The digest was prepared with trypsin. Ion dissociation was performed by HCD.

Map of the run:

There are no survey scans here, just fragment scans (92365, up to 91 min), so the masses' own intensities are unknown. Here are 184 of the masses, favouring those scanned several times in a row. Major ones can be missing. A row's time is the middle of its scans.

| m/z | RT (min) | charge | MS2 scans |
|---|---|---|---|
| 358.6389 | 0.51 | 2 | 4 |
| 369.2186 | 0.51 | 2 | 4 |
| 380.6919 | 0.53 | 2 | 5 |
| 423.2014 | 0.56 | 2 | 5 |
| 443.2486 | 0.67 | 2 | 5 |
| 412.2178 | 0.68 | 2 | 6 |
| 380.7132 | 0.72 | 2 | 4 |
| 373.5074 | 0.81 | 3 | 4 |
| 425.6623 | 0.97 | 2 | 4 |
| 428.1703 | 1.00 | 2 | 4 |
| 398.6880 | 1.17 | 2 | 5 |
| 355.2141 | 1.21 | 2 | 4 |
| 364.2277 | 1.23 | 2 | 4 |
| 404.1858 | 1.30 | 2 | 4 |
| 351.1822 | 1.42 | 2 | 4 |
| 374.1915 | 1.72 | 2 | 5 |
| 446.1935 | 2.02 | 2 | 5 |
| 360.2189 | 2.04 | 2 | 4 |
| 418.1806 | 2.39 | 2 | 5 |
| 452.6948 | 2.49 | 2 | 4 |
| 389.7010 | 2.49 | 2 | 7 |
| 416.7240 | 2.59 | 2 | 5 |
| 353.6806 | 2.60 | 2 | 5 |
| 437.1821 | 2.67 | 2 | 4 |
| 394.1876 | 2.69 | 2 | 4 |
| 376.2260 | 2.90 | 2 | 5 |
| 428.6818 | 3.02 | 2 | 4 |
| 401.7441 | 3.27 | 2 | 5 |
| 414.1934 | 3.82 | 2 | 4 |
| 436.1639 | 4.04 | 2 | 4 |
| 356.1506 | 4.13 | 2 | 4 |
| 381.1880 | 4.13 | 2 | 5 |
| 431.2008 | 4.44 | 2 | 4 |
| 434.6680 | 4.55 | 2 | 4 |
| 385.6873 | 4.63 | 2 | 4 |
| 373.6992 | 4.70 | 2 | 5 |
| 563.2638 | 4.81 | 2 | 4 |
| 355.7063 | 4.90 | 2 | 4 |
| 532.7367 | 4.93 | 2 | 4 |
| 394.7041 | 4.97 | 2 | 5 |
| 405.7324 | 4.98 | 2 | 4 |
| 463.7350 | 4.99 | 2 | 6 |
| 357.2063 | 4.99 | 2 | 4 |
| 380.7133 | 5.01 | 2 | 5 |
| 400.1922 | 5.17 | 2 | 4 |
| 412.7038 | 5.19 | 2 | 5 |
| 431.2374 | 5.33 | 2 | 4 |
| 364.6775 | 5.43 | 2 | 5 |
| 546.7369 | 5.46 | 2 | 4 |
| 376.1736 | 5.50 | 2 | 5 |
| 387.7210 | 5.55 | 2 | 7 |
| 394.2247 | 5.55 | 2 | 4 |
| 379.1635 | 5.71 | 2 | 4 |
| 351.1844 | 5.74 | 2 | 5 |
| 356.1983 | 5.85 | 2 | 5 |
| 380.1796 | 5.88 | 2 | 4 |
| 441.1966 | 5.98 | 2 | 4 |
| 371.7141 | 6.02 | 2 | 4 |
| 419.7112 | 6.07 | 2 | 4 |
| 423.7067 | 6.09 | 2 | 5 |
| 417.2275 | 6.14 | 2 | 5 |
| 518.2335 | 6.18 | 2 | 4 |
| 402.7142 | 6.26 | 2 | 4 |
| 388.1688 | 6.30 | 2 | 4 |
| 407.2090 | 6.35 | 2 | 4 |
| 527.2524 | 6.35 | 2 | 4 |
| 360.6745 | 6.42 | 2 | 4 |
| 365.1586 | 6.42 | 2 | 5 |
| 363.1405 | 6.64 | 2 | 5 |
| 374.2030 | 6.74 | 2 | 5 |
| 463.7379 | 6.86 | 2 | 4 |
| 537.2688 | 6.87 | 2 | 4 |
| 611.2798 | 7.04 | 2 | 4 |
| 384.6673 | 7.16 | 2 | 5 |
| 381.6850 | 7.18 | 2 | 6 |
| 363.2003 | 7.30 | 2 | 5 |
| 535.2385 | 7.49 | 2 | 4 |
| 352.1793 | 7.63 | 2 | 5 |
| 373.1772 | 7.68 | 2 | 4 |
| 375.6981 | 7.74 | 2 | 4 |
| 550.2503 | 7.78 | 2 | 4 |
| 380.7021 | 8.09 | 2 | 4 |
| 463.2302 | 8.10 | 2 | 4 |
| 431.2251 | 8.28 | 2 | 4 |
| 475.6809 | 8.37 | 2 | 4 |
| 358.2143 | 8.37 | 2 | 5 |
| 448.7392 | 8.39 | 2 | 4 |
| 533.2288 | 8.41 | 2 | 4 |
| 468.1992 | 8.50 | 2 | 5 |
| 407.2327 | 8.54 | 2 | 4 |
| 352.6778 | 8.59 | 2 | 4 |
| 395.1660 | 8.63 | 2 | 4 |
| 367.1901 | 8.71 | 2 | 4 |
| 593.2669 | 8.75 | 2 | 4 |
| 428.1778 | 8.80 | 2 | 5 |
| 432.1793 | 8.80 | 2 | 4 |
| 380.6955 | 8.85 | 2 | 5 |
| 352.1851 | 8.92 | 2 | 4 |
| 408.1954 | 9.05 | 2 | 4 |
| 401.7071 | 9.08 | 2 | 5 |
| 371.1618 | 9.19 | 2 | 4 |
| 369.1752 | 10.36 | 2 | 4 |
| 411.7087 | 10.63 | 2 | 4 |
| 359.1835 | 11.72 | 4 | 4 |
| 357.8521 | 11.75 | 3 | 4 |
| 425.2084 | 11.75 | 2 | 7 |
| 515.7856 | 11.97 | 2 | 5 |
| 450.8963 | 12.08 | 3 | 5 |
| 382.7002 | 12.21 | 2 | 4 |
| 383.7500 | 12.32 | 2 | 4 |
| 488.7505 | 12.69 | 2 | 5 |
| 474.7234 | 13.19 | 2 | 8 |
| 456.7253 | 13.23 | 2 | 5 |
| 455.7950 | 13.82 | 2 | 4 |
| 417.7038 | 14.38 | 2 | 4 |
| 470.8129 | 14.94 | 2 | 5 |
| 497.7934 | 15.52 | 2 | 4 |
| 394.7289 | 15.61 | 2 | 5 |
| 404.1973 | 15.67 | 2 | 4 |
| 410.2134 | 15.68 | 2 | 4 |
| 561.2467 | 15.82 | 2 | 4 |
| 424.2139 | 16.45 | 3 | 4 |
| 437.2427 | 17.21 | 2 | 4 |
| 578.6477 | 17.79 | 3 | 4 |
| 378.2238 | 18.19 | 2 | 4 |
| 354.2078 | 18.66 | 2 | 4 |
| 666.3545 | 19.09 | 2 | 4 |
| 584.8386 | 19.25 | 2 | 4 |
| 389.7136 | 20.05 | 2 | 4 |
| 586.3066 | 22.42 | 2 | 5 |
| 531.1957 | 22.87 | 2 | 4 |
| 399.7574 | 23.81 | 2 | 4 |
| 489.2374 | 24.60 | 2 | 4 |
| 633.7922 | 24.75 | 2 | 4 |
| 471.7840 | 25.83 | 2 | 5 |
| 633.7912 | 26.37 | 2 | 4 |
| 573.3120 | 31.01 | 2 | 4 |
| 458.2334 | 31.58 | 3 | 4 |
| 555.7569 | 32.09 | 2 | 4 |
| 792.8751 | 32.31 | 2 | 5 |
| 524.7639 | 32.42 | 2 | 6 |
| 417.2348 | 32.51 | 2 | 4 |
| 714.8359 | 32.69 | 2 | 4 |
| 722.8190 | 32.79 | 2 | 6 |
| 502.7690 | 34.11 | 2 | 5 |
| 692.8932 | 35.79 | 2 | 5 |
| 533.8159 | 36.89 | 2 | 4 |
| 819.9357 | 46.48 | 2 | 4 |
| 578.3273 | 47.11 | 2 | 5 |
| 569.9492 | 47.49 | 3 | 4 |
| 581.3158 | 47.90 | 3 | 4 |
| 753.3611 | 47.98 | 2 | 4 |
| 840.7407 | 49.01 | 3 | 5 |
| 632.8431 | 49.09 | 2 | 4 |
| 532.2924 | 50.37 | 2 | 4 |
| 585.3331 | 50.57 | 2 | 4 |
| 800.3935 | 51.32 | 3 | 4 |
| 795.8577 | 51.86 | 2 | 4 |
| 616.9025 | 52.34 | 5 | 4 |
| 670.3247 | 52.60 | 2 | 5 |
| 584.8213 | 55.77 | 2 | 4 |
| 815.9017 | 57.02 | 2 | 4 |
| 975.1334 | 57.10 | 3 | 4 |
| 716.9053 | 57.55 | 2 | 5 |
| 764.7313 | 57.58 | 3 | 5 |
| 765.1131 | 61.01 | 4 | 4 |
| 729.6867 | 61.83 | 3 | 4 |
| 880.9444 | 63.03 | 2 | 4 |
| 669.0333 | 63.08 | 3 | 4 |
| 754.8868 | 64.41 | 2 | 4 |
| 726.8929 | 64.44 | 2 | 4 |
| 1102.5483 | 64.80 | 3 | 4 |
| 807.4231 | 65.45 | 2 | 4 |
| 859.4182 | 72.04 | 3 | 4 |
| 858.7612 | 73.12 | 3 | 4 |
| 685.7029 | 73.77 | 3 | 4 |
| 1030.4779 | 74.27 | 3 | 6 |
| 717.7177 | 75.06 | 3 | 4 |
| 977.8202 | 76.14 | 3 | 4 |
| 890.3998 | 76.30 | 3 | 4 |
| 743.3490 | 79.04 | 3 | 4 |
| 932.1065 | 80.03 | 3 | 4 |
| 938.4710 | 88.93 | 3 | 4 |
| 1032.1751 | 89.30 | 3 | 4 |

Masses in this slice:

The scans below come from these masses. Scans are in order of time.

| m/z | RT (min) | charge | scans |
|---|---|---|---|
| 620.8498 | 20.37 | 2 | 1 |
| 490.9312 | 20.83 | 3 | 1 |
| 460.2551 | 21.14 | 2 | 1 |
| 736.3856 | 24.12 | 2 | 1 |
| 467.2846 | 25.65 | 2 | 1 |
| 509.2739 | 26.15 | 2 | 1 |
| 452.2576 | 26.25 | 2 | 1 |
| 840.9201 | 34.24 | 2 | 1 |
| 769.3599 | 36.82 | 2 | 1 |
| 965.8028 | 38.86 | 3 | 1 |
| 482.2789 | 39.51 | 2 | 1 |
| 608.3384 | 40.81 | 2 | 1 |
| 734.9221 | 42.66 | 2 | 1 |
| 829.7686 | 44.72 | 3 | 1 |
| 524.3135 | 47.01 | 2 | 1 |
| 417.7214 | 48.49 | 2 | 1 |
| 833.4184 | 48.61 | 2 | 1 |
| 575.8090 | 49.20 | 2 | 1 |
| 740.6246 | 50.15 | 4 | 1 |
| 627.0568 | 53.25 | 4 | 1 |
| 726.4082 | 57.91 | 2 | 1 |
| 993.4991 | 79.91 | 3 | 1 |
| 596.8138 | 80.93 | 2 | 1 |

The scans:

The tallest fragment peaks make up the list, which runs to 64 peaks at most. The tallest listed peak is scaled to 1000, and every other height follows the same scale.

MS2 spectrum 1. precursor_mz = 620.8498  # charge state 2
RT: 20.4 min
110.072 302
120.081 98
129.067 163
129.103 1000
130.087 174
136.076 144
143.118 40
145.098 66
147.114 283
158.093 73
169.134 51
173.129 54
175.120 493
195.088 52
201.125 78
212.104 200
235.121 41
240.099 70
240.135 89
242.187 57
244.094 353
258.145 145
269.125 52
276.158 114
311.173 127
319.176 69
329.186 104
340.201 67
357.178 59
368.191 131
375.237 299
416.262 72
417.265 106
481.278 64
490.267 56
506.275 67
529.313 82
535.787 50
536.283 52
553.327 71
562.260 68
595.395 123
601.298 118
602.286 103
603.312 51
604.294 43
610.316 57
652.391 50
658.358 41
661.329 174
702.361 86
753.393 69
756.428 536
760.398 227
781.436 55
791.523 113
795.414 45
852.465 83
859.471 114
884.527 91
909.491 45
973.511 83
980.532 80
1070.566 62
Peptide call: GADLKPGNVIEK (prob. 99%)
Peak assignments:
m/z 129.07: b2
m/z 129.10: y1-H2O
m/z 130.09: y1-NH3
m/z 147.11: y1
m/z 244.09: b3
m/z 258.15: y2-H2O
m/z 269.13: internal PGN
m/z 276.16: y2
m/z 311.17: b7-H2O^2
m/z 329.19: a4
m/z 357.18: b4
m/z 368.19: b8-H2O^2
m/z 481.28: internal PGNVI
m/z 753.39: b8
m/z 756.43: y7
m/z 852.47: b9
m/z 884.53: y8

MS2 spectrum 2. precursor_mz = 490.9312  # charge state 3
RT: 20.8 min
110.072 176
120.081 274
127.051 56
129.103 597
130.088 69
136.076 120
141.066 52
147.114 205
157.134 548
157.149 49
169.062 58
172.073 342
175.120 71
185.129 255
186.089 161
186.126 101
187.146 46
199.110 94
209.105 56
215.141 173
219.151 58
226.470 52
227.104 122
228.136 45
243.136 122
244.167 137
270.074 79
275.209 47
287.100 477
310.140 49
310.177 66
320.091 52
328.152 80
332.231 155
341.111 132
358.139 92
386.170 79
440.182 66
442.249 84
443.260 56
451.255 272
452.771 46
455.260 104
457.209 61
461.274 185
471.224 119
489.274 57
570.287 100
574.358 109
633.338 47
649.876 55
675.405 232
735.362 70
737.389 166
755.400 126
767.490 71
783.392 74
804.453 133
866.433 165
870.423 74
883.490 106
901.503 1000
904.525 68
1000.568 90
Peptide call: IANGDVPETIEGKK (prob. 50%) or IANGDVPETLEGKK (prob. 50%)
Mass alone cannot separate the I and L versions.
Peak assignments (first sequence):
m/z 129.10: y1-H2O
m/z 130.09: y1-NH3
m/z 147.11: y1
m/z 157.13: a2
m/z 172.07: internal NG
m/z 185.13: b2
m/z 186.09: internal AN
m/z 186.13: internal GK
m/z 187.15: internal TI-CO
m/z 199.11: internal PE-CO
m/z 215.14: internal TI
m/z 227.10: internal PE
m/z 243.14: internal IE
m/z 275.21: y2
m/z 287.10: internal NGD
m/z 310.14: internal PET-H2O
m/z 328.15: internal PET
m/z 332.23: y3
m/z 358.14: internal ANGD
m/z 386.17: internal NGDV
m/z 442.25: y8-H2O^2
m/z 443.26: y4-H2O
m/z 451.26: y8^2
m/z 461.27: y4
m/z 471.22: b5
m/z 570.29: b6
m/z 574.36: y5
m/z 675.41: y6
m/z 804.45: y7
m/z 883.49: y8-H2O
m/z 901.50: y8
m/z 1000.57: y9

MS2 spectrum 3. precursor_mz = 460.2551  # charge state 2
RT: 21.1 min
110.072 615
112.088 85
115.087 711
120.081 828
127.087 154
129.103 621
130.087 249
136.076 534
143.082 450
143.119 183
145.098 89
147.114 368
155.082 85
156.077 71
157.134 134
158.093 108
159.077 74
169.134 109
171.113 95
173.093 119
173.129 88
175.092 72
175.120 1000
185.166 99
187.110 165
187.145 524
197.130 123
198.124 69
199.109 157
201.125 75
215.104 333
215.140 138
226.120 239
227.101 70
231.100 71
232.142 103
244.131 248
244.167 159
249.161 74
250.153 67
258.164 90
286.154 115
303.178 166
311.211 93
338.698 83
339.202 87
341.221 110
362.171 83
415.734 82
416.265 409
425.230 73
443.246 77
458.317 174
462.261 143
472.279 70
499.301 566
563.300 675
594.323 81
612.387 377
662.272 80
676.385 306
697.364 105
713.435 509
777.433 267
Peptide call: AATLM[Oxidation]LQR (prob. 99%)
Peak assignments:
m/z 112.09: imm. R-NH3
m/z 115.09: a2
m/z 143.08: b2
m/z 158.09: y1-NH3
m/z 175.12: y1
m/z 226.12: b3-H2O
m/z 244.13: b3
m/z 286.15: y2-NH3
m/z 303.18: y2
m/z 338.70: y5^2
m/z 339.20: b4-H2O
m/z 415.73: y7-H2O^2
m/z 416.27: y3
m/z 499.30: y4-CH4SO
m/z 563.30: y4
m/z 612.39: y5-CH4SO
m/z 676.39: y5
m/z 713.44: y6-CH4SO
m/z 777.43: y6

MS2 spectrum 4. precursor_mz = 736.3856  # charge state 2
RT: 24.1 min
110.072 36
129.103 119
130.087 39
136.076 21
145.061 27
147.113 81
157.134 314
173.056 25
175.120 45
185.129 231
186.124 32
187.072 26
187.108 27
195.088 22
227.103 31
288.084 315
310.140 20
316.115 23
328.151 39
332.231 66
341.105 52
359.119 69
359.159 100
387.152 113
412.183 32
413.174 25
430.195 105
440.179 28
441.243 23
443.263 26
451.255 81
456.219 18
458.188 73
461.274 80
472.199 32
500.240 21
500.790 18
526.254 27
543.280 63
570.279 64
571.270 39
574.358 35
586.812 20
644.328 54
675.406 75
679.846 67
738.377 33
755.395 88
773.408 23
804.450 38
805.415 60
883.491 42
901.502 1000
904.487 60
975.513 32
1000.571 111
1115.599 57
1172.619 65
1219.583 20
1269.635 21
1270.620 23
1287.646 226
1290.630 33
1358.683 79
Peptide call: IAN[Deamidated]GDVPETIEGKK (prob. 50%) or IAN[Deamidated]GDVPETLEGKK (prob. 50%)
Mass alone cannot separate the I and L versions.
Peak assignments (first sequence):
m/z 129.10: y1-H2O
m/z 130.09: y1-NH3
m/z 145.06: internal N[Deamidated]G-CO
m/z 147.11: y1
m/z 157.13: a2
m/z 173.06: internal N[Deamidated]G
m/z 185.13: b2
m/z 186.12: internal GK
m/z 187.07: internal AN[Deamidated]
m/z 227.10: internal PE
m/z 288.08: internal N[Deamidated]GD
m/z 310.14: internal PET-H2O
m/z 328.15: internal PET
m/z 332.23: y3
m/z 359.12: internal AN[Deamidated]GD
m/z 387.15: internal N[Deamidated]GDV
m/z 443.26: y4-H2O
m/z 451.26: y8^2
m/z 461.27: y4
m/z 500.79: y9^2
m/z 543.28: a6
m/z 570.28: internal PETIE
m/z 571.27: b6
m/z 574.36: y5
m/z 586.81: y11^2
m/z 644.33: y12^2
m/z 675.41: y6
m/z 679.85: y13^2
m/z 804.45: y7
m/z 883.49: y8-H2O
m/z 901.50: y8
m/z 1000.57: y9
m/z 1115.60: y10
m/z 1172.62: y11
m/z 1269.64: y12-H2O
m/z 1270.62: y12-NH3
m/z 1287.65: y12
m/z 1358.68: y13

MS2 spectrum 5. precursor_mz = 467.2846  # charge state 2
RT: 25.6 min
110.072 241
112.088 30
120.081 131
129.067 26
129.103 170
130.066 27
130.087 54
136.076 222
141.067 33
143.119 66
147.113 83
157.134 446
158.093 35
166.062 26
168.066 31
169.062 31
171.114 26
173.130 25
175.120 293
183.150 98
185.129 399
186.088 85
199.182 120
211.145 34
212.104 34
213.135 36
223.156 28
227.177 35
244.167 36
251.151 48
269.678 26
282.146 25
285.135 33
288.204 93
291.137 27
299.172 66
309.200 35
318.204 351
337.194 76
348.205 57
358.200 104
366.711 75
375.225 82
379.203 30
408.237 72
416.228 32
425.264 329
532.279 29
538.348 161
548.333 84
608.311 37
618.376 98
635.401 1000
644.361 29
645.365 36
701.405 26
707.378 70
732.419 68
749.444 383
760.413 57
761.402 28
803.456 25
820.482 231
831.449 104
Peptide call: LANPLHLR (prob. 90%) or LAGGPIHIR (prob. 5%)
More than one sequence is compatible with the scan.
Peak assignments (first sequence):
m/z 110.07: imm. H
m/z 112.09: imm. R-NH3
m/z 157.13: a2
m/z 158.09: y1-NH3
m/z 175.12: y1
m/z 183.15: internal PL-CO
m/z 185.13: b2
m/z 186.09: internal AN
m/z 211.15: internal PL
m/z 212.10: internal NP
m/z 223.16: internal LH-CO
m/z 251.15: internal LH
m/z 269.68: y4^2
m/z 282.15: b3-NH3
m/z 288.20: y2
m/z 299.17: b3
m/z 318.20: y5^2
m/z 348.21: internal PLH
m/z 366.71: y6-NH3^2
m/z 375.23: y6^2
m/z 379.20: b4-NH3
m/z 408.24: y3-NH3
m/z 425.26: y3
m/z 538.35: y4
m/z 618.38: y5-NH3
m/z 635.40: y5
m/z 732.42: y6-NH3
m/z 749.44: y6
m/z 803.46: y7-NH3
m/z 820.48: y7

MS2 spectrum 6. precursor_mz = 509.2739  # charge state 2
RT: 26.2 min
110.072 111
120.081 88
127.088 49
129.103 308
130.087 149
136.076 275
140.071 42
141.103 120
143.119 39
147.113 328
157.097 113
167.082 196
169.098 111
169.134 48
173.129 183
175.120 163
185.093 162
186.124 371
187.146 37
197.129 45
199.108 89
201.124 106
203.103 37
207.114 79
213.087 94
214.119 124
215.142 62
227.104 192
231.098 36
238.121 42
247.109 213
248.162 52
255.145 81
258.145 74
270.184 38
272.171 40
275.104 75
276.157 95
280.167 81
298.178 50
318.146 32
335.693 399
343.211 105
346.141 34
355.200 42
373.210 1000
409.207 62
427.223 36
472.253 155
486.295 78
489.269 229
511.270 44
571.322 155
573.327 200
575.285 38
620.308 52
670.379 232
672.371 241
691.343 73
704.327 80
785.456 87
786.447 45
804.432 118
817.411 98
Peptide call: NVLAMPASSK (prob. 99%)
Peak assignments:
m/z 129.10: y1-H2O
m/z 130.09: y1-NH3
m/z 147.11: y1
m/z 186.12: a2
m/z 214.12: b2
m/z 489.27: y5
m/z 511.27: b5-H2O
m/z 620.31: y6
m/z 691.34: y7
m/z 804.43: y8

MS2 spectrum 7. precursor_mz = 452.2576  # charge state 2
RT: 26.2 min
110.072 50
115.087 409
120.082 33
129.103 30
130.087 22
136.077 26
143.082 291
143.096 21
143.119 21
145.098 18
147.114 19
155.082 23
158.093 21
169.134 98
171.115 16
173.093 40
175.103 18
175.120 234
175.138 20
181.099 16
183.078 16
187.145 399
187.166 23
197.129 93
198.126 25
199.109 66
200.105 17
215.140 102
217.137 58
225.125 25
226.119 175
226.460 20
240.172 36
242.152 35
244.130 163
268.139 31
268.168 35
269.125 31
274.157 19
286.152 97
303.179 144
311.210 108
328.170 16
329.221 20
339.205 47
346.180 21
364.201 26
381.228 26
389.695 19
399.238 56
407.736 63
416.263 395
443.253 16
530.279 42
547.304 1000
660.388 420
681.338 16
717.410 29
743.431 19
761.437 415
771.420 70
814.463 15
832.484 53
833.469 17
Relative to scan 3, this peptide measures about 16.00 Da lighter. The peaks in common include that scan's b2, b3, y1, y2 and y3. Moved by the same mass: scan 3's y4 to 547.30, y5 to 660.39, y6 to 761.44.
Peptide call: AATLMLQR (prob. 99%)
Peak assignments:
m/z 115.09: a2
m/z 143.08: b2
m/z 145.10: internal AT-CO
m/z 155.08: internal AT-H2O
m/z 158.09: y1-NH3
m/z 173.09: internal AT
m/z 175.12: y1
m/z 187.15: internal TL-CO
m/z 197.13: internal TL-H2O
m/z 215.14: internal TL
m/z 226.12: b3-H2O
m/z 242.15: internal LQ
m/z 244.13: b3
m/z 274.16: y4^2
m/z 286.15: y2-NH3
m/z 303.18: y2
m/z 328.17: internal TLM-H2O
m/z 339.21: b4-H2O
m/z 346.18: internal TLM
m/z 399.24: y3-NH3
m/z 407.74: y7-H2O^2
m/z 416.26: y3
m/z 443.25: precursor-H2O^2
m/z 530.28: y4-NH3
m/z 547.30: y4
m/z 660.39: y5
m/z 743.43: y6-H2O
m/z 761.44: y6
m/z 814.46: y7-H2O

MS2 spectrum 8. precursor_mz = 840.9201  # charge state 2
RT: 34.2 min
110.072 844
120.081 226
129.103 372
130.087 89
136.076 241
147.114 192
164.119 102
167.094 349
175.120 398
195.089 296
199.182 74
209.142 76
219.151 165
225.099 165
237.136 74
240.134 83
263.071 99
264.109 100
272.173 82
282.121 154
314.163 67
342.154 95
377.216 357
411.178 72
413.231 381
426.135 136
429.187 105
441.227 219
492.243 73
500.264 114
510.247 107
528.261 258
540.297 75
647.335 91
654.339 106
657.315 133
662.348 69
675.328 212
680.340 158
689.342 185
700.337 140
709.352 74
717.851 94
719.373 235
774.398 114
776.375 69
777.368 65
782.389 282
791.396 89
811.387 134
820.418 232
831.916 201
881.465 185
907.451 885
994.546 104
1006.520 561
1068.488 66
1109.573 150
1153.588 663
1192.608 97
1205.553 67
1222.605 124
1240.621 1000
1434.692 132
Peptide call: VFGHSFVSTGGIDTTR (prob. 99%)
Peak assignments:
m/z 110.07: imm. H
m/z 120.08: imm. F
m/z 167.09: internal GH-CO
m/z 175.12: y1
m/z 195.09: internal GH
m/z 219.15: a2
m/z 225.10: internal HS
m/z 264.11: internal GHS-H2O
m/z 282.12: internal GHS
m/z 342.15: internal FGH
m/z 377.22: y3
m/z 413.23: a4
m/z 429.19: internal FGHS
m/z 441.23: b4
m/z 492.24: y4
m/z 500.26: a5
m/z 510.25: b10^2
m/z 528.26: b5
m/z 647.34: a6
m/z 657.32: b6-H2O
m/z 662.35: y6
m/z 675.33: b6
m/z 680.34: y13-H2O^2
m/z 689.34: y13^2
m/z 717.85: y14^2
m/z 719.37: y7
m/z 774.40: b7
m/z 782.39: y15-H2O^2
m/z 791.40: y15^2
m/z 820.42: y8
m/z 831.92: precursor-H2O^2
m/z 907.45: y9
m/z 1006.52: y10
m/z 1153.59: y11
m/z 1222.61: y12-H2O
m/z 1240.62: y12
m/z 1434.69: y14

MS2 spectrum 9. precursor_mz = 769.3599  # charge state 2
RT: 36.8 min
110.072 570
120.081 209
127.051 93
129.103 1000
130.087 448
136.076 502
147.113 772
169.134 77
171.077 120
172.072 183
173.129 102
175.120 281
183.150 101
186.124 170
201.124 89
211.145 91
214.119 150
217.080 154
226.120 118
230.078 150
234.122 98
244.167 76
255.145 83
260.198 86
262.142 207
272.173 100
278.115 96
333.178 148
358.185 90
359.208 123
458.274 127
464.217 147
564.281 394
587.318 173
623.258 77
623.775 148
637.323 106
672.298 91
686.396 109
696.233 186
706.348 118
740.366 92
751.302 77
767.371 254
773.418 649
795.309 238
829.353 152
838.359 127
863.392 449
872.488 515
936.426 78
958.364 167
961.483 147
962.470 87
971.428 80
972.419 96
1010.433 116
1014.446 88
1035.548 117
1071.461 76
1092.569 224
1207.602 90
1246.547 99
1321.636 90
Peptide call: TDGGDGYVSVEVSPR (prob. 99%)
Peak assignments:
m/z 136.08: imm. Y
m/z 175.12: y1
m/z 217.08: b2
m/z 230.08: internal DGG
m/z 255.15: y2-NH3
m/z 272.17: y2
m/z 359.21: y3
m/z 458.27: y4
m/z 587.32: y5
m/z 773.42: y7
m/z 872.49: y8
m/z 1035.55: y9
m/z 1092.57: y10
m/z 1207.60: y11
m/z 1321.64: y13

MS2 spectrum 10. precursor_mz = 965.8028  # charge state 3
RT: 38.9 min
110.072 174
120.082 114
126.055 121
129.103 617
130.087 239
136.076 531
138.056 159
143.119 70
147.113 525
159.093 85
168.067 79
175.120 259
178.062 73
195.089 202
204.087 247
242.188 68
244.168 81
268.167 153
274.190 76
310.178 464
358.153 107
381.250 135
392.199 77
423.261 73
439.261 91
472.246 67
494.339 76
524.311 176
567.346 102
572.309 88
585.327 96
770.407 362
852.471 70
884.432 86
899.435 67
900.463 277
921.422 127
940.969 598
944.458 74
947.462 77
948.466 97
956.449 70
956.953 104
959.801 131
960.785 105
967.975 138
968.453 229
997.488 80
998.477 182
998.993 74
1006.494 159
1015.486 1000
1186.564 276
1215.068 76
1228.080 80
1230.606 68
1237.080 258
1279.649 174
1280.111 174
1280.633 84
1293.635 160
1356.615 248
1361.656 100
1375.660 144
Peptide call: RVNNSTLDDPEDSRIEAVTSGDTLYK (prob. 90%)
Peak assignments:
m/z 129.10: y1-H2O
m/z 130.09: y1-NH3
m/z 136.08: imm. Y
m/z 147.11: y1
m/z 310.18: y2
m/z 392.20: y7^2
m/z 423.26: y3
m/z 524.31: y4
m/z 770.41: y14^2
m/z 884.43: y8
m/z 900.46: b8
m/z 921.42: b16^2
m/z 940.97: y17^2
m/z 956.95: b17^2
m/z 959.80: precursor-H2O^3
m/z 997.49: b9-H2O
m/z 998.48: y18^2
m/z 1006.49: b18^2
m/z 1015.49: b9
m/z 1186.56: b22^2
m/z 1228.08: b23-H2O^2
m/z 1237.08: b23^2
m/z 1279.65: y12-NH3
m/z 1293.64: b24^2
m/z 1356.62: b12
m/z 1361.66: y25-NH3^2

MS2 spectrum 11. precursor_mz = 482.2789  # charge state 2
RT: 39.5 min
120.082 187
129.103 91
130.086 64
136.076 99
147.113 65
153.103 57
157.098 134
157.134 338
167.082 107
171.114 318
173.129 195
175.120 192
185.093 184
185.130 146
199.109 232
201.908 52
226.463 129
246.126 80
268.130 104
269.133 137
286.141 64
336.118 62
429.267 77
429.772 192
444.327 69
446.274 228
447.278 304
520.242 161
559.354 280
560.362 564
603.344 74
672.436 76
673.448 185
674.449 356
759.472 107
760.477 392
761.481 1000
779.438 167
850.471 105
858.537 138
Peptide call: LAGYDLAIK (prob. 85%)
Peak assignments:
m/z 129.10: y1-H2O
m/z 130.09: y1-NH3
m/z 136.08: imm. Y
m/z 147.11: y1
m/z 157.13: a2
m/z 185.13: b2
m/z 444.33: y4
m/z 520.24: b5
m/z 559.35: y5
m/z 779.44: y7
m/z 850.47: y8

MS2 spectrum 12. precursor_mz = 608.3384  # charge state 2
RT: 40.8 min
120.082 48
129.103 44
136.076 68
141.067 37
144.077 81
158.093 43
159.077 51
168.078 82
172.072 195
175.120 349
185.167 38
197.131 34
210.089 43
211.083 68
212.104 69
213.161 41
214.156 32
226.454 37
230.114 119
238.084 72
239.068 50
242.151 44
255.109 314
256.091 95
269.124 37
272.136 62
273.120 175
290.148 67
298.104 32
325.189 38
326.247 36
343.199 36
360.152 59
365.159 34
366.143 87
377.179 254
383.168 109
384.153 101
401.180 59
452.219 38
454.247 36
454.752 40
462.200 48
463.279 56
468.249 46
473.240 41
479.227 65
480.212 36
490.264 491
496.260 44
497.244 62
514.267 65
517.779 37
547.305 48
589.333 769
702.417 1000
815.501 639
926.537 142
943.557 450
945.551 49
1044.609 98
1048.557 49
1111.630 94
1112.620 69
Peptide call: NGTQLLVLSDR (prob. 75%)
Peak assignments:
m/z 141.07: internal GT-H2O
m/z 144.08: a2
m/z 158.09: y1-NH3
m/z 159.08: internal GT
m/z 172.07: b2
m/z 175.12: y1
m/z 185.17: internal LV-CO
m/z 212.10: internal TQ-H2O
m/z 213.16: internal LV
m/z 214.16: internal QL-CO
m/z 230.11: internal TQ
m/z 242.15: internal QL
m/z 255.11: b3-H2O
m/z 256.09: b3-NH3
m/z 272.14: y2-H2O
m/z 273.12: b3
m/z 290.15: y2
m/z 326.25: internal LLV
m/z 343.20: y6-NH3^2
m/z 360.15: y3-NH3
m/z 377.18: y3
m/z 383.17: b4-H2O
m/z 384.15: b4-NH3
m/z 401.18: b4
m/z 463.28: y8-H2O^2
m/z 473.24: y4-NH3
m/z 490.26: y4
m/z 514.27: b5
m/z 589.33: y5
m/z 702.42: y6
m/z 815.50: y7
m/z 926.54: b9
m/z 943.56: y8
m/z 1044.61: y9

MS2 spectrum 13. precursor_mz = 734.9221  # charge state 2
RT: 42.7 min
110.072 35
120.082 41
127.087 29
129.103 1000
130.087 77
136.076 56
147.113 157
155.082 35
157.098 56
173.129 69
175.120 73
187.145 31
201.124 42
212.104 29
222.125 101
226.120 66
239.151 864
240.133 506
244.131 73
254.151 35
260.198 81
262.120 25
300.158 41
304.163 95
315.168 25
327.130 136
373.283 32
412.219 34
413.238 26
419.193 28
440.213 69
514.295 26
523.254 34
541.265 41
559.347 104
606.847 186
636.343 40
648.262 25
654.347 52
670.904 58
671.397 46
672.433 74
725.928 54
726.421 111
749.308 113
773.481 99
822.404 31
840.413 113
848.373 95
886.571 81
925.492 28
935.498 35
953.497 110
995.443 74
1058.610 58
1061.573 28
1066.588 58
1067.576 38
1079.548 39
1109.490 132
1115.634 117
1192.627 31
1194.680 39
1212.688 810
Peptide call: QKPGGDITLGELLK (prob. 99%)
Peak assignments:
m/z 127.09: internal PG-CO
m/z 129.10: y1-H2O
m/z 130.09: y1-NH3
m/z 147.11: y1
m/z 155.08: internal PG
m/z 212.10: internal PGG
m/z 239.15: b2-H2O
m/z 240.13: b2-NH3
m/z 260.20: y2
m/z 300.16: internal LGE
m/z 327.13: internal PGGD
m/z 373.28: y3
m/z 440.21: internal PGGDI
m/z 541.27: internal PGGDIT
m/z 559.35: y5
m/z 606.85: y12^2
m/z 672.43: y6
m/z 725.93: precursor-H2O^2
m/z 773.48: y7
m/z 886.57: y8
m/z 1058.61: y10
m/z 1079.55: b11-NH3
m/z 1115.63: y11
m/z 1192.63: b12-NH3
m/z 1194.68: y12-H2O
m/z 1212.69: y12

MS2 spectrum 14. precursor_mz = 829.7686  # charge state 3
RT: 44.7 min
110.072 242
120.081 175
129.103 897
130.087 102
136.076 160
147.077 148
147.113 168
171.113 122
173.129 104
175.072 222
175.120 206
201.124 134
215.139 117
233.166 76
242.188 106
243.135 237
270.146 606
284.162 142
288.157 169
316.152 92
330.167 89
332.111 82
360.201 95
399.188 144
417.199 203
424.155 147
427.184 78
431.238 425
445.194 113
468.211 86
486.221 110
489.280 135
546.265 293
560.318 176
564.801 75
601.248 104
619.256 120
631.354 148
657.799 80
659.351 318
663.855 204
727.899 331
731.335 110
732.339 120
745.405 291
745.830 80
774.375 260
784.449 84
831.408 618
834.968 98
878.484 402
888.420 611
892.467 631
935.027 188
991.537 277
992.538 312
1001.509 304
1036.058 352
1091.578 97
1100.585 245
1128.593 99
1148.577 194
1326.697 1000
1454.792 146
Peptide call: SSLESDISTIKPTHVFNAAGVTGR (prob. 70%) or SSLESDLTTVKPTHVFNAAGVTGR (prob. 30%)
More than one sequence is compatible with the scan.
Peak assignments (first sequence):
m/z 110.07: imm. H
m/z 120.08: imm. F
m/z 147.08: a2
m/z 173.13: internal SL-CO
m/z 175.07: b2
m/z 175.12: y1
m/z 201.12: internal SL
m/z 215.14: internal TI
m/z 242.19: internal IK
m/z 243.14: internal LE
m/z 270.15: b3-H2O
m/z 288.16: b3
m/z 316.15: internal SDI
m/z 330.17: internal SLE
m/z 332.11: internal ESD
m/z 399.19: b4-H2O
m/z 417.20: b4
m/z 445.19: internal LESD
m/z 486.22: b5-H2O
m/z 489.28: y5
m/z 560.32: y6
m/z 564.80: y11^2
m/z 601.25: b6-H2O
m/z 619.26: b6
m/z 631.35: y7
m/z 663.86: y13^2
m/z 727.90: y14^2
m/z 732.34: b7
m/z 745.41: y8
m/z 784.45: y15^2
m/z 834.97: y16^2
m/z 878.48: y17^2
m/z 892.47: y9
m/z 935.03: y18^2
m/z 991.54: y10
m/z 992.54: y19^2
m/z 1036.06: y20^2
m/z 1091.58: y21-H2O^2
m/z 1100.59: y21^2
m/z 1128.59: y11
m/z 1148.58: b23-NH3^2
m/z 1326.70: y13
m/z 1454.79: y14

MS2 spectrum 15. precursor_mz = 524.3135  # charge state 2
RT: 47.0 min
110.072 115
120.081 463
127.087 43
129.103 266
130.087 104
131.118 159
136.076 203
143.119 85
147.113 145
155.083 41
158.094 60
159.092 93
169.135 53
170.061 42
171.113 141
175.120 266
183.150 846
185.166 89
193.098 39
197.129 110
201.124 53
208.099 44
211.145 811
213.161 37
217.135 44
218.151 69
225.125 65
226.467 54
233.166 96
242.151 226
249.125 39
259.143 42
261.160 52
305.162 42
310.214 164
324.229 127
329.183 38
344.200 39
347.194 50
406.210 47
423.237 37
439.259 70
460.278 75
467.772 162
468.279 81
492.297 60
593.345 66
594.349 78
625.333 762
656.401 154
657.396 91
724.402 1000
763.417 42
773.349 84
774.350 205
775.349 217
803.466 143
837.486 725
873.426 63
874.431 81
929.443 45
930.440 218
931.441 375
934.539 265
Peptide call: LPLVTTFTR (prob. 99%)
Peak assignments:
m/z 120.08: imm. F
m/z 158.09: y1-NH3
m/z 175.12: y1
m/z 183.15: a2
m/z 185.17: internal LV-CO
m/z 201.12: internal VT
m/z 211.15: b2
m/z 213.16: internal LV
m/z 249.13: internal TF
m/z 259.14: y2-NH3
m/z 310.21: internal PLV
m/z 324.23: b3
m/z 406.21: y3-NH3
m/z 423.24: y3
m/z 467.77: y8^2
m/z 625.33: y5
m/z 724.40: y6
m/z 837.49: y7
m/z 934.54: y8

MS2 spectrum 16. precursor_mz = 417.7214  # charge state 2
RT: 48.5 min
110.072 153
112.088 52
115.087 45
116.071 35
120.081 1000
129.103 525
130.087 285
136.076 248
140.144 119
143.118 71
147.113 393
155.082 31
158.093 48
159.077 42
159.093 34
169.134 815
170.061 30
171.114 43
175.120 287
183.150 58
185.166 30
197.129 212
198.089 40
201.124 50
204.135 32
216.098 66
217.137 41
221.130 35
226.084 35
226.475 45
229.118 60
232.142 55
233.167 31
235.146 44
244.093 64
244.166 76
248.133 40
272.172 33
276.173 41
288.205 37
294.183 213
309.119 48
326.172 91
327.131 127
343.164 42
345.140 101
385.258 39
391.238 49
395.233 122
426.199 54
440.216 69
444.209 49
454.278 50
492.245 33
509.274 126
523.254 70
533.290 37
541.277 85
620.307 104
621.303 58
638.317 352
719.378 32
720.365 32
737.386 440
Peptide call: PVENTFK (prob. 99%)
Peak assignments:
m/z 120.08: imm. F
m/z 129.10: y1-H2O
m/z 130.09: y1-NH3
m/z 147.11: y1
m/z 169.13: a2
m/z 197.13: b2
m/z 198.09: internal NT-H2O
m/z 201.12: internal VE-CO
m/z 216.10: internal NT
m/z 226.08: internal EN-H2O
m/z 229.12: internal VE
m/z 244.09: internal EN
m/z 276.17: y2-H2O
m/z 294.18: y2
m/z 326.17: b3
m/z 327.13: internal ENT-H2O
m/z 343.16: internal VEN
m/z 345.14: internal ENT
m/z 395.23: y3
m/z 440.22: b4
m/z 444.21: internal VENT
m/z 492.25: y4-NH3
m/z 509.27: y4
m/z 523.25: b5-H2O
m/z 620.31: y5-H2O
m/z 638.32: y5
m/z 719.38: y6-H2O
m/z 720.37: y6-NH3
m/z 737.39: y6

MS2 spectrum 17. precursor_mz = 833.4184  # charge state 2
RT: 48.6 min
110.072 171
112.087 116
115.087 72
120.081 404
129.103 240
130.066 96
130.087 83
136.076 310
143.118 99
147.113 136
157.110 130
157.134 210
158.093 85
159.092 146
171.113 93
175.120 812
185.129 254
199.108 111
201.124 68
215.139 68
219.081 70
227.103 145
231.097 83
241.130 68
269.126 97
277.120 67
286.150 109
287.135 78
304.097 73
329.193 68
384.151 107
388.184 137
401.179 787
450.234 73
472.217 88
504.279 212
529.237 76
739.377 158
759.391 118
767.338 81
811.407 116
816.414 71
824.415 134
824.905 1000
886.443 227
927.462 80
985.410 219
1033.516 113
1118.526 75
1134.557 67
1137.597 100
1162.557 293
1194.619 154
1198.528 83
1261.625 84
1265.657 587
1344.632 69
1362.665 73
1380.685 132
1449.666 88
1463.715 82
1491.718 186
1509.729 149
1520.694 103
Peptide call: REDAGPLFFEVTER (prob. 99%)
Peak assignments:
m/z 112.09: imm. R-NH3
m/z 120.08: imm. F
m/z 157.11: y1-H2O
m/z 158.09: y1-NH3
m/z 175.12: y1
m/z 201.12: internal VT
m/z 231.10: internal TE
m/z 269.13: b2-NH3
m/z 277.12: internal FE
m/z 286.15: b2
m/z 287.14: y2-NH3
m/z 384.15: b3-NH3
m/z 388.18: y3-NH3
m/z 401.18: b3
m/z 472.22: b4
m/z 504.28: y4
m/z 529.24: b5
m/z 739.38: b7
m/z 824.42: precursor-H2O^2
m/z 824.91: precursor-NH3^2
m/z 886.44: b8
m/z 927.46: y7
m/z 1033.52: b9
m/z 1134.56: a10
m/z 1137.60: y9
m/z 1162.56: b10
m/z 1194.62: y10
m/z 1261.63: b11
m/z 1265.66: y11
m/z 1362.67: b12
m/z 1380.69: y12
m/z 1463.72: a13
m/z 1491.72: b13
m/z 1509.73: y13
Probably mixed in: DMGYNVSMMADSTSR [z=2] - b3 304.10, y4 450.23, y7 767.34, y9 985.41, y11 1198.53

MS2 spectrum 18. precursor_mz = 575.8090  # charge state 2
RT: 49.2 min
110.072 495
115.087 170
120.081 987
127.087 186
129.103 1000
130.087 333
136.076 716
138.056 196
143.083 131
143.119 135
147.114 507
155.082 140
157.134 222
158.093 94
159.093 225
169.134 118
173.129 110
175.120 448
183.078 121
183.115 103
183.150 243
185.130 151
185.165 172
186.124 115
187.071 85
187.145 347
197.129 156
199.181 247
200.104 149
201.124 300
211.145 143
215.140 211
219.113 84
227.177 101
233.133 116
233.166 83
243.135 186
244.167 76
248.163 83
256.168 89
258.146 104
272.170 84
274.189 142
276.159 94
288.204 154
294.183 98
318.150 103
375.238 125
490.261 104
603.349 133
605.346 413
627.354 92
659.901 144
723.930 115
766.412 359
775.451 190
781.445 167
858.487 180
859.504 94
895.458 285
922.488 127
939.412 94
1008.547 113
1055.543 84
Peptide call: AALEYLDSLR (prob. 99%)
Peak assignments:
m/z 115.09: a2
m/z 136.08: imm. Y
m/z 143.08: b2
m/z 158.09: y1-NH3
m/z 175.12: y1
m/z 256.17: b3
m/z 288.20: y2
m/z 375.24: y3
m/z 490.26: y4
m/z 603.35: y5
m/z 766.41: y6
m/z 895.46: y7
m/z 1008.55: y8

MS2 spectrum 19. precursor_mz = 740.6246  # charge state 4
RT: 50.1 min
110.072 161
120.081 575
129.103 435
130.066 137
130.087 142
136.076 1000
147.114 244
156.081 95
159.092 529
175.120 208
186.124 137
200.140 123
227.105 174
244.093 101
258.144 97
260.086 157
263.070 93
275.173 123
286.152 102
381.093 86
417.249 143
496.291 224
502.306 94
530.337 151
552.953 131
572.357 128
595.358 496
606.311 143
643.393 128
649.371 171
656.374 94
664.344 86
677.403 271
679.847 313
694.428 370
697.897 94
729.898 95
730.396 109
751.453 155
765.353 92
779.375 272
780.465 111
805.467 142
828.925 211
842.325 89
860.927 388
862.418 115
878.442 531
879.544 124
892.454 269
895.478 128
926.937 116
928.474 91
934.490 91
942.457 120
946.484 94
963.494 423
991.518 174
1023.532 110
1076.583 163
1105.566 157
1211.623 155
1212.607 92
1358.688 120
Peptide call: REPLVVGKPSTFM[Oxidation]M[Oxidation]DYLANEFNIQK (prob. 99%)
Peak assignments:
m/z 120.08: imm. F
m/z 129.10: y1-H2O
m/z 130.09: y1-NH3
m/z 136.08: imm. Y
m/z 147.11: y1
m/z 186.12: internal GK
m/z 227.11: internal EP
m/z 244.09: internal NE
m/z 258.14: y2-NH3
m/z 263.07: internal M[Oxidation]D
m/z 275.17: y2
m/z 286.15: b2
m/z 496.29: b4
m/z 502.31: y4
m/z 595.36: b5
m/z 649.37: y5
m/z 656.37: b12^2
m/z 677.40: b6-NH3
m/z 694.43: b6
m/z 729.90: b13^2
m/z 730.40: b13^2 iso1
m/z 751.45: b7
m/z 860.93: b15^2
m/z 879.54: b8
m/z 892.45: y7
m/z 942.46: b16^2
m/z 963.49: y8
m/z 1076.58: y9

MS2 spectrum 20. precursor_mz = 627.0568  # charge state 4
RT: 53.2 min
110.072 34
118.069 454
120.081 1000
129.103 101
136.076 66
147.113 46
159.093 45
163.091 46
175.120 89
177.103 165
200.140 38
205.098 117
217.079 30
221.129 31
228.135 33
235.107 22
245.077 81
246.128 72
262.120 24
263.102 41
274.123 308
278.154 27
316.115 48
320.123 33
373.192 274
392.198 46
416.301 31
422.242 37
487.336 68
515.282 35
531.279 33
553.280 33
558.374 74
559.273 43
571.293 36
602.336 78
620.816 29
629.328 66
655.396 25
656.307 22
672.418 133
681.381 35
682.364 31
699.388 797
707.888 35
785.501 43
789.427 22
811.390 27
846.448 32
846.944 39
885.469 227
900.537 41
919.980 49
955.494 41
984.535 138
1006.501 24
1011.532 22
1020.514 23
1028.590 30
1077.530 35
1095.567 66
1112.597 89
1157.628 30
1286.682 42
Peptide call: FGFDEAFNYKEEQDLNAALKR (prob. 99%)
Peak assignments:
m/z 120.08: imm. F
m/z 136.08: imm. Y
m/z 175.12: y1
m/z 177.10: a2
m/z 200.14: y3-NH3^2
m/z 205.10: b2
m/z 316.12: internal DEA
m/z 320.12: internal GFD
m/z 416.30: y3
m/z 487.34: y4
m/z 553.28: internal FNYK
m/z 558.37: y5
m/z 655.40: y6-NH3
m/z 672.42: y6
m/z 707.89: y12^2
m/z 785.50: y7
m/z 789.43: y13^2
m/z 846.45: y14^2
m/z 846.94: y14^2 iso1
m/z 900.54: y8
m/z 919.98: y15^2
m/z 955.49: y16^2
m/z 1028.59: y9
m/z 1077.53: y18^2
m/z 1157.63: y10
m/z 1286.68: y11

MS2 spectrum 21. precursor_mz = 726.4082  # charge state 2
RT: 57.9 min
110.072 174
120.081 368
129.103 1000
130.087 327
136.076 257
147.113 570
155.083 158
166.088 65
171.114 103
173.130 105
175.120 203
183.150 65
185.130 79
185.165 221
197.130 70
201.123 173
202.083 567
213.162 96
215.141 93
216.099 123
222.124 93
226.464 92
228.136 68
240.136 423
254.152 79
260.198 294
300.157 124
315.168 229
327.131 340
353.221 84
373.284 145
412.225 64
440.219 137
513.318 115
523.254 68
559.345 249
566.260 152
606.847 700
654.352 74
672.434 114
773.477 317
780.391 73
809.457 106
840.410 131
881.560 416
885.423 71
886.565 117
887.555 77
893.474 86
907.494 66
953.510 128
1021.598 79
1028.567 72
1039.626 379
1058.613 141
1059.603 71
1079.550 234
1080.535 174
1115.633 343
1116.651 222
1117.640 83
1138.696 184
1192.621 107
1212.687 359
Against scan 13, the neutral mass is about 17.03 Da lighter. Recurring here: that scan's y5, y6, y7, y8, y10, y11, y12 and y12^2.
Peptide call: [Gln->pyro-Glu]-QKPGGDITLGELLK (prob. 99%)
Peak assignments:
m/z 129.10: y1-H2O
m/z 130.09: y1-NH3
m/z 147.11: y1
m/z 222.12: b2-H2O
m/z 240.14: b2
m/z 260.20: y2
m/z 300.16: internal LGE
m/z 327.13: internal PGGD
m/z 373.28: y3
m/z 440.22: internal PGGDI
m/z 559.35: y5
m/z 566.26: b6
m/z 606.85: y12^2
m/z 672.43: y6
m/z 773.48: y7
m/z 780.39: b8
m/z 886.57: y8
m/z 893.47: b9
m/z 1058.61: y10
m/z 1079.55: b11
m/z 1115.63: y11
m/z 1192.62: b12
m/z 1212.69: y12

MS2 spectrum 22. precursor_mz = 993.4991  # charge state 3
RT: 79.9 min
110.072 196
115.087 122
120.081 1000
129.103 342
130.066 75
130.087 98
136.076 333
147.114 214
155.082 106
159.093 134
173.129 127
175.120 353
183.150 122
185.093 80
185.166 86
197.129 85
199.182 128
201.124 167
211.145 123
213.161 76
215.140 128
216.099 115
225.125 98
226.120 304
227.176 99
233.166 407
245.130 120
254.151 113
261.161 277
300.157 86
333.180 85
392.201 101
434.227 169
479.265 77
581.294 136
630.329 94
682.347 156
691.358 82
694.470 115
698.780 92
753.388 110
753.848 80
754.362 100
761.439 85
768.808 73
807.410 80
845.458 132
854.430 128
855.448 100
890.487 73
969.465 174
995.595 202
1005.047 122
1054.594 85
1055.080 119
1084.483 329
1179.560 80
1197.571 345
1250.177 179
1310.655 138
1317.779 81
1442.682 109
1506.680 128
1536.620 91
Peptide call: no confident match

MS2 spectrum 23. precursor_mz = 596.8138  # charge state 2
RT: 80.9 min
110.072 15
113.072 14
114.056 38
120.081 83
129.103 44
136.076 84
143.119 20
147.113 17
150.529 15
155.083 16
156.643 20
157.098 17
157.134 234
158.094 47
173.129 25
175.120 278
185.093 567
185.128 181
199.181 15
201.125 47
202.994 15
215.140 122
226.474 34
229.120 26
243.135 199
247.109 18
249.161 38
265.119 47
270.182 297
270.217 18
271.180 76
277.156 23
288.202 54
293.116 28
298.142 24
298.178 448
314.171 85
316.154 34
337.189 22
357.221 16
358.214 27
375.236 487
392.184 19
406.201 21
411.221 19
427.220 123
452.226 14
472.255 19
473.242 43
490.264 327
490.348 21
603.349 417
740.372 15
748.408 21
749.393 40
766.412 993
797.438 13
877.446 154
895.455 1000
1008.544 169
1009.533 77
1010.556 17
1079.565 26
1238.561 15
Relative to scan 18, the neutral mass is about 42.01 Da heavier. Shared peaks include that scan's y1, y2, y3, y4, y5, y6, y7 and y8. Moved by the same mass: scan 18's b2 to 185.09, b3 to 298.18.
Peptide call: [Acetyl]-AALEYLDSLR (prob. 99%)
Peak assignments:
m/z 114.06: b1
m/z 136.08: imm. Y
m/z 157.10: a2
m/z 157.13: internal AL-CO
m/z 158.09: y1-NH3
m/z 173.13: internal SL-CO
m/z 175.12: y1
m/z 185.09: b2
m/z 185.13: internal AL
m/z 201.13: internal SL
m/z 215.14: internal LE-CO
m/z 229.12: internal LD
m/z 243.14: internal LE
m/z 249.16: internal YL-CO
m/z 265.12: internal EY-CO
m/z 270.18: a3
m/z 271.18: y2-NH3
m/z 277.16: internal YL
m/z 288.20: y2
m/z 293.12: internal EY
m/z 298.14: internal LDS-H2O
m/z 298.18: b3
m/z 314.17: internal ALE
m/z 316.15: internal LDS
m/z 358.21: y3-NH3
m/z 375.24: y3
m/z 392.18: internal YLD
m/z 406.20: internal LEY
m/z 427.22: b4
m/z 472.26: y4-H2O
m/z 473.24: y4-NH3
m/z 490.26: y4
m/z 603.35: y5
m/z 748.41: y6-H2O
m/z 749.39: y6-NH3
m/z 766.41: y6
m/z 877.45: y7-H2O
m/z 895.46: y7
m/z 1008.54: y8

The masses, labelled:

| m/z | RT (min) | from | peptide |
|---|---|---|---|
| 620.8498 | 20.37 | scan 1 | GADLKPGNVIEK |
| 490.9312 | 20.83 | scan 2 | IANGDVPETIEGKK (I or L uncertain) |
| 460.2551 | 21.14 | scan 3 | AATLM[Oxidation]LQR |
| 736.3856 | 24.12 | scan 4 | IAN[Deamidated]GDVPETIEGKK (I or L uncertain) |
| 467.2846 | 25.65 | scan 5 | LANPLHLR |
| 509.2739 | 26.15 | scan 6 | NVLAMPASSK |
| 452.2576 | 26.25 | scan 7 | AATLMLQR |
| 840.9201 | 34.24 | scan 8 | VFGHSFVSTGGIDTTR |
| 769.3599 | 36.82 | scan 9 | TDGGDGYVSVEVSPR |
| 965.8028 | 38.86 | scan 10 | RVNNSTLDDPEDSRIEAVTSGDTLYK |
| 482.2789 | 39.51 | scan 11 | LAGYDLAIK |
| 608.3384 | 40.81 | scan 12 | NGTQLLVLSDR (uncertain) |
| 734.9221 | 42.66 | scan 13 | QKPGGDITLGELLK |
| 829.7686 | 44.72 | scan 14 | SSLESDISTIKPTHVFNAAGVTGR (uncertain) |
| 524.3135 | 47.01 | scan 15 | LPLVTTFTR |
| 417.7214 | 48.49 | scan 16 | PVENTFK |
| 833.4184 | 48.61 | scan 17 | REDAGPLFFEVTER |
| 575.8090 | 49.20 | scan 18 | AALEYLDSLR |
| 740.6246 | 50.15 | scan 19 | REPLVVGKPSTFM[Oxidation]M[Oxidation]DYLANEFNIQK |
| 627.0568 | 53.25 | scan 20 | FGFDEAFNYKEEQDLNAALKR |
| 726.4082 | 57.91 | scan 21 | [Gln->pyro-Glu]-QKPGGDITLGELLK |
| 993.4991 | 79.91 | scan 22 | unknown |
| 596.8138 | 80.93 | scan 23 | [Acetyl]-AALEYLDSLR |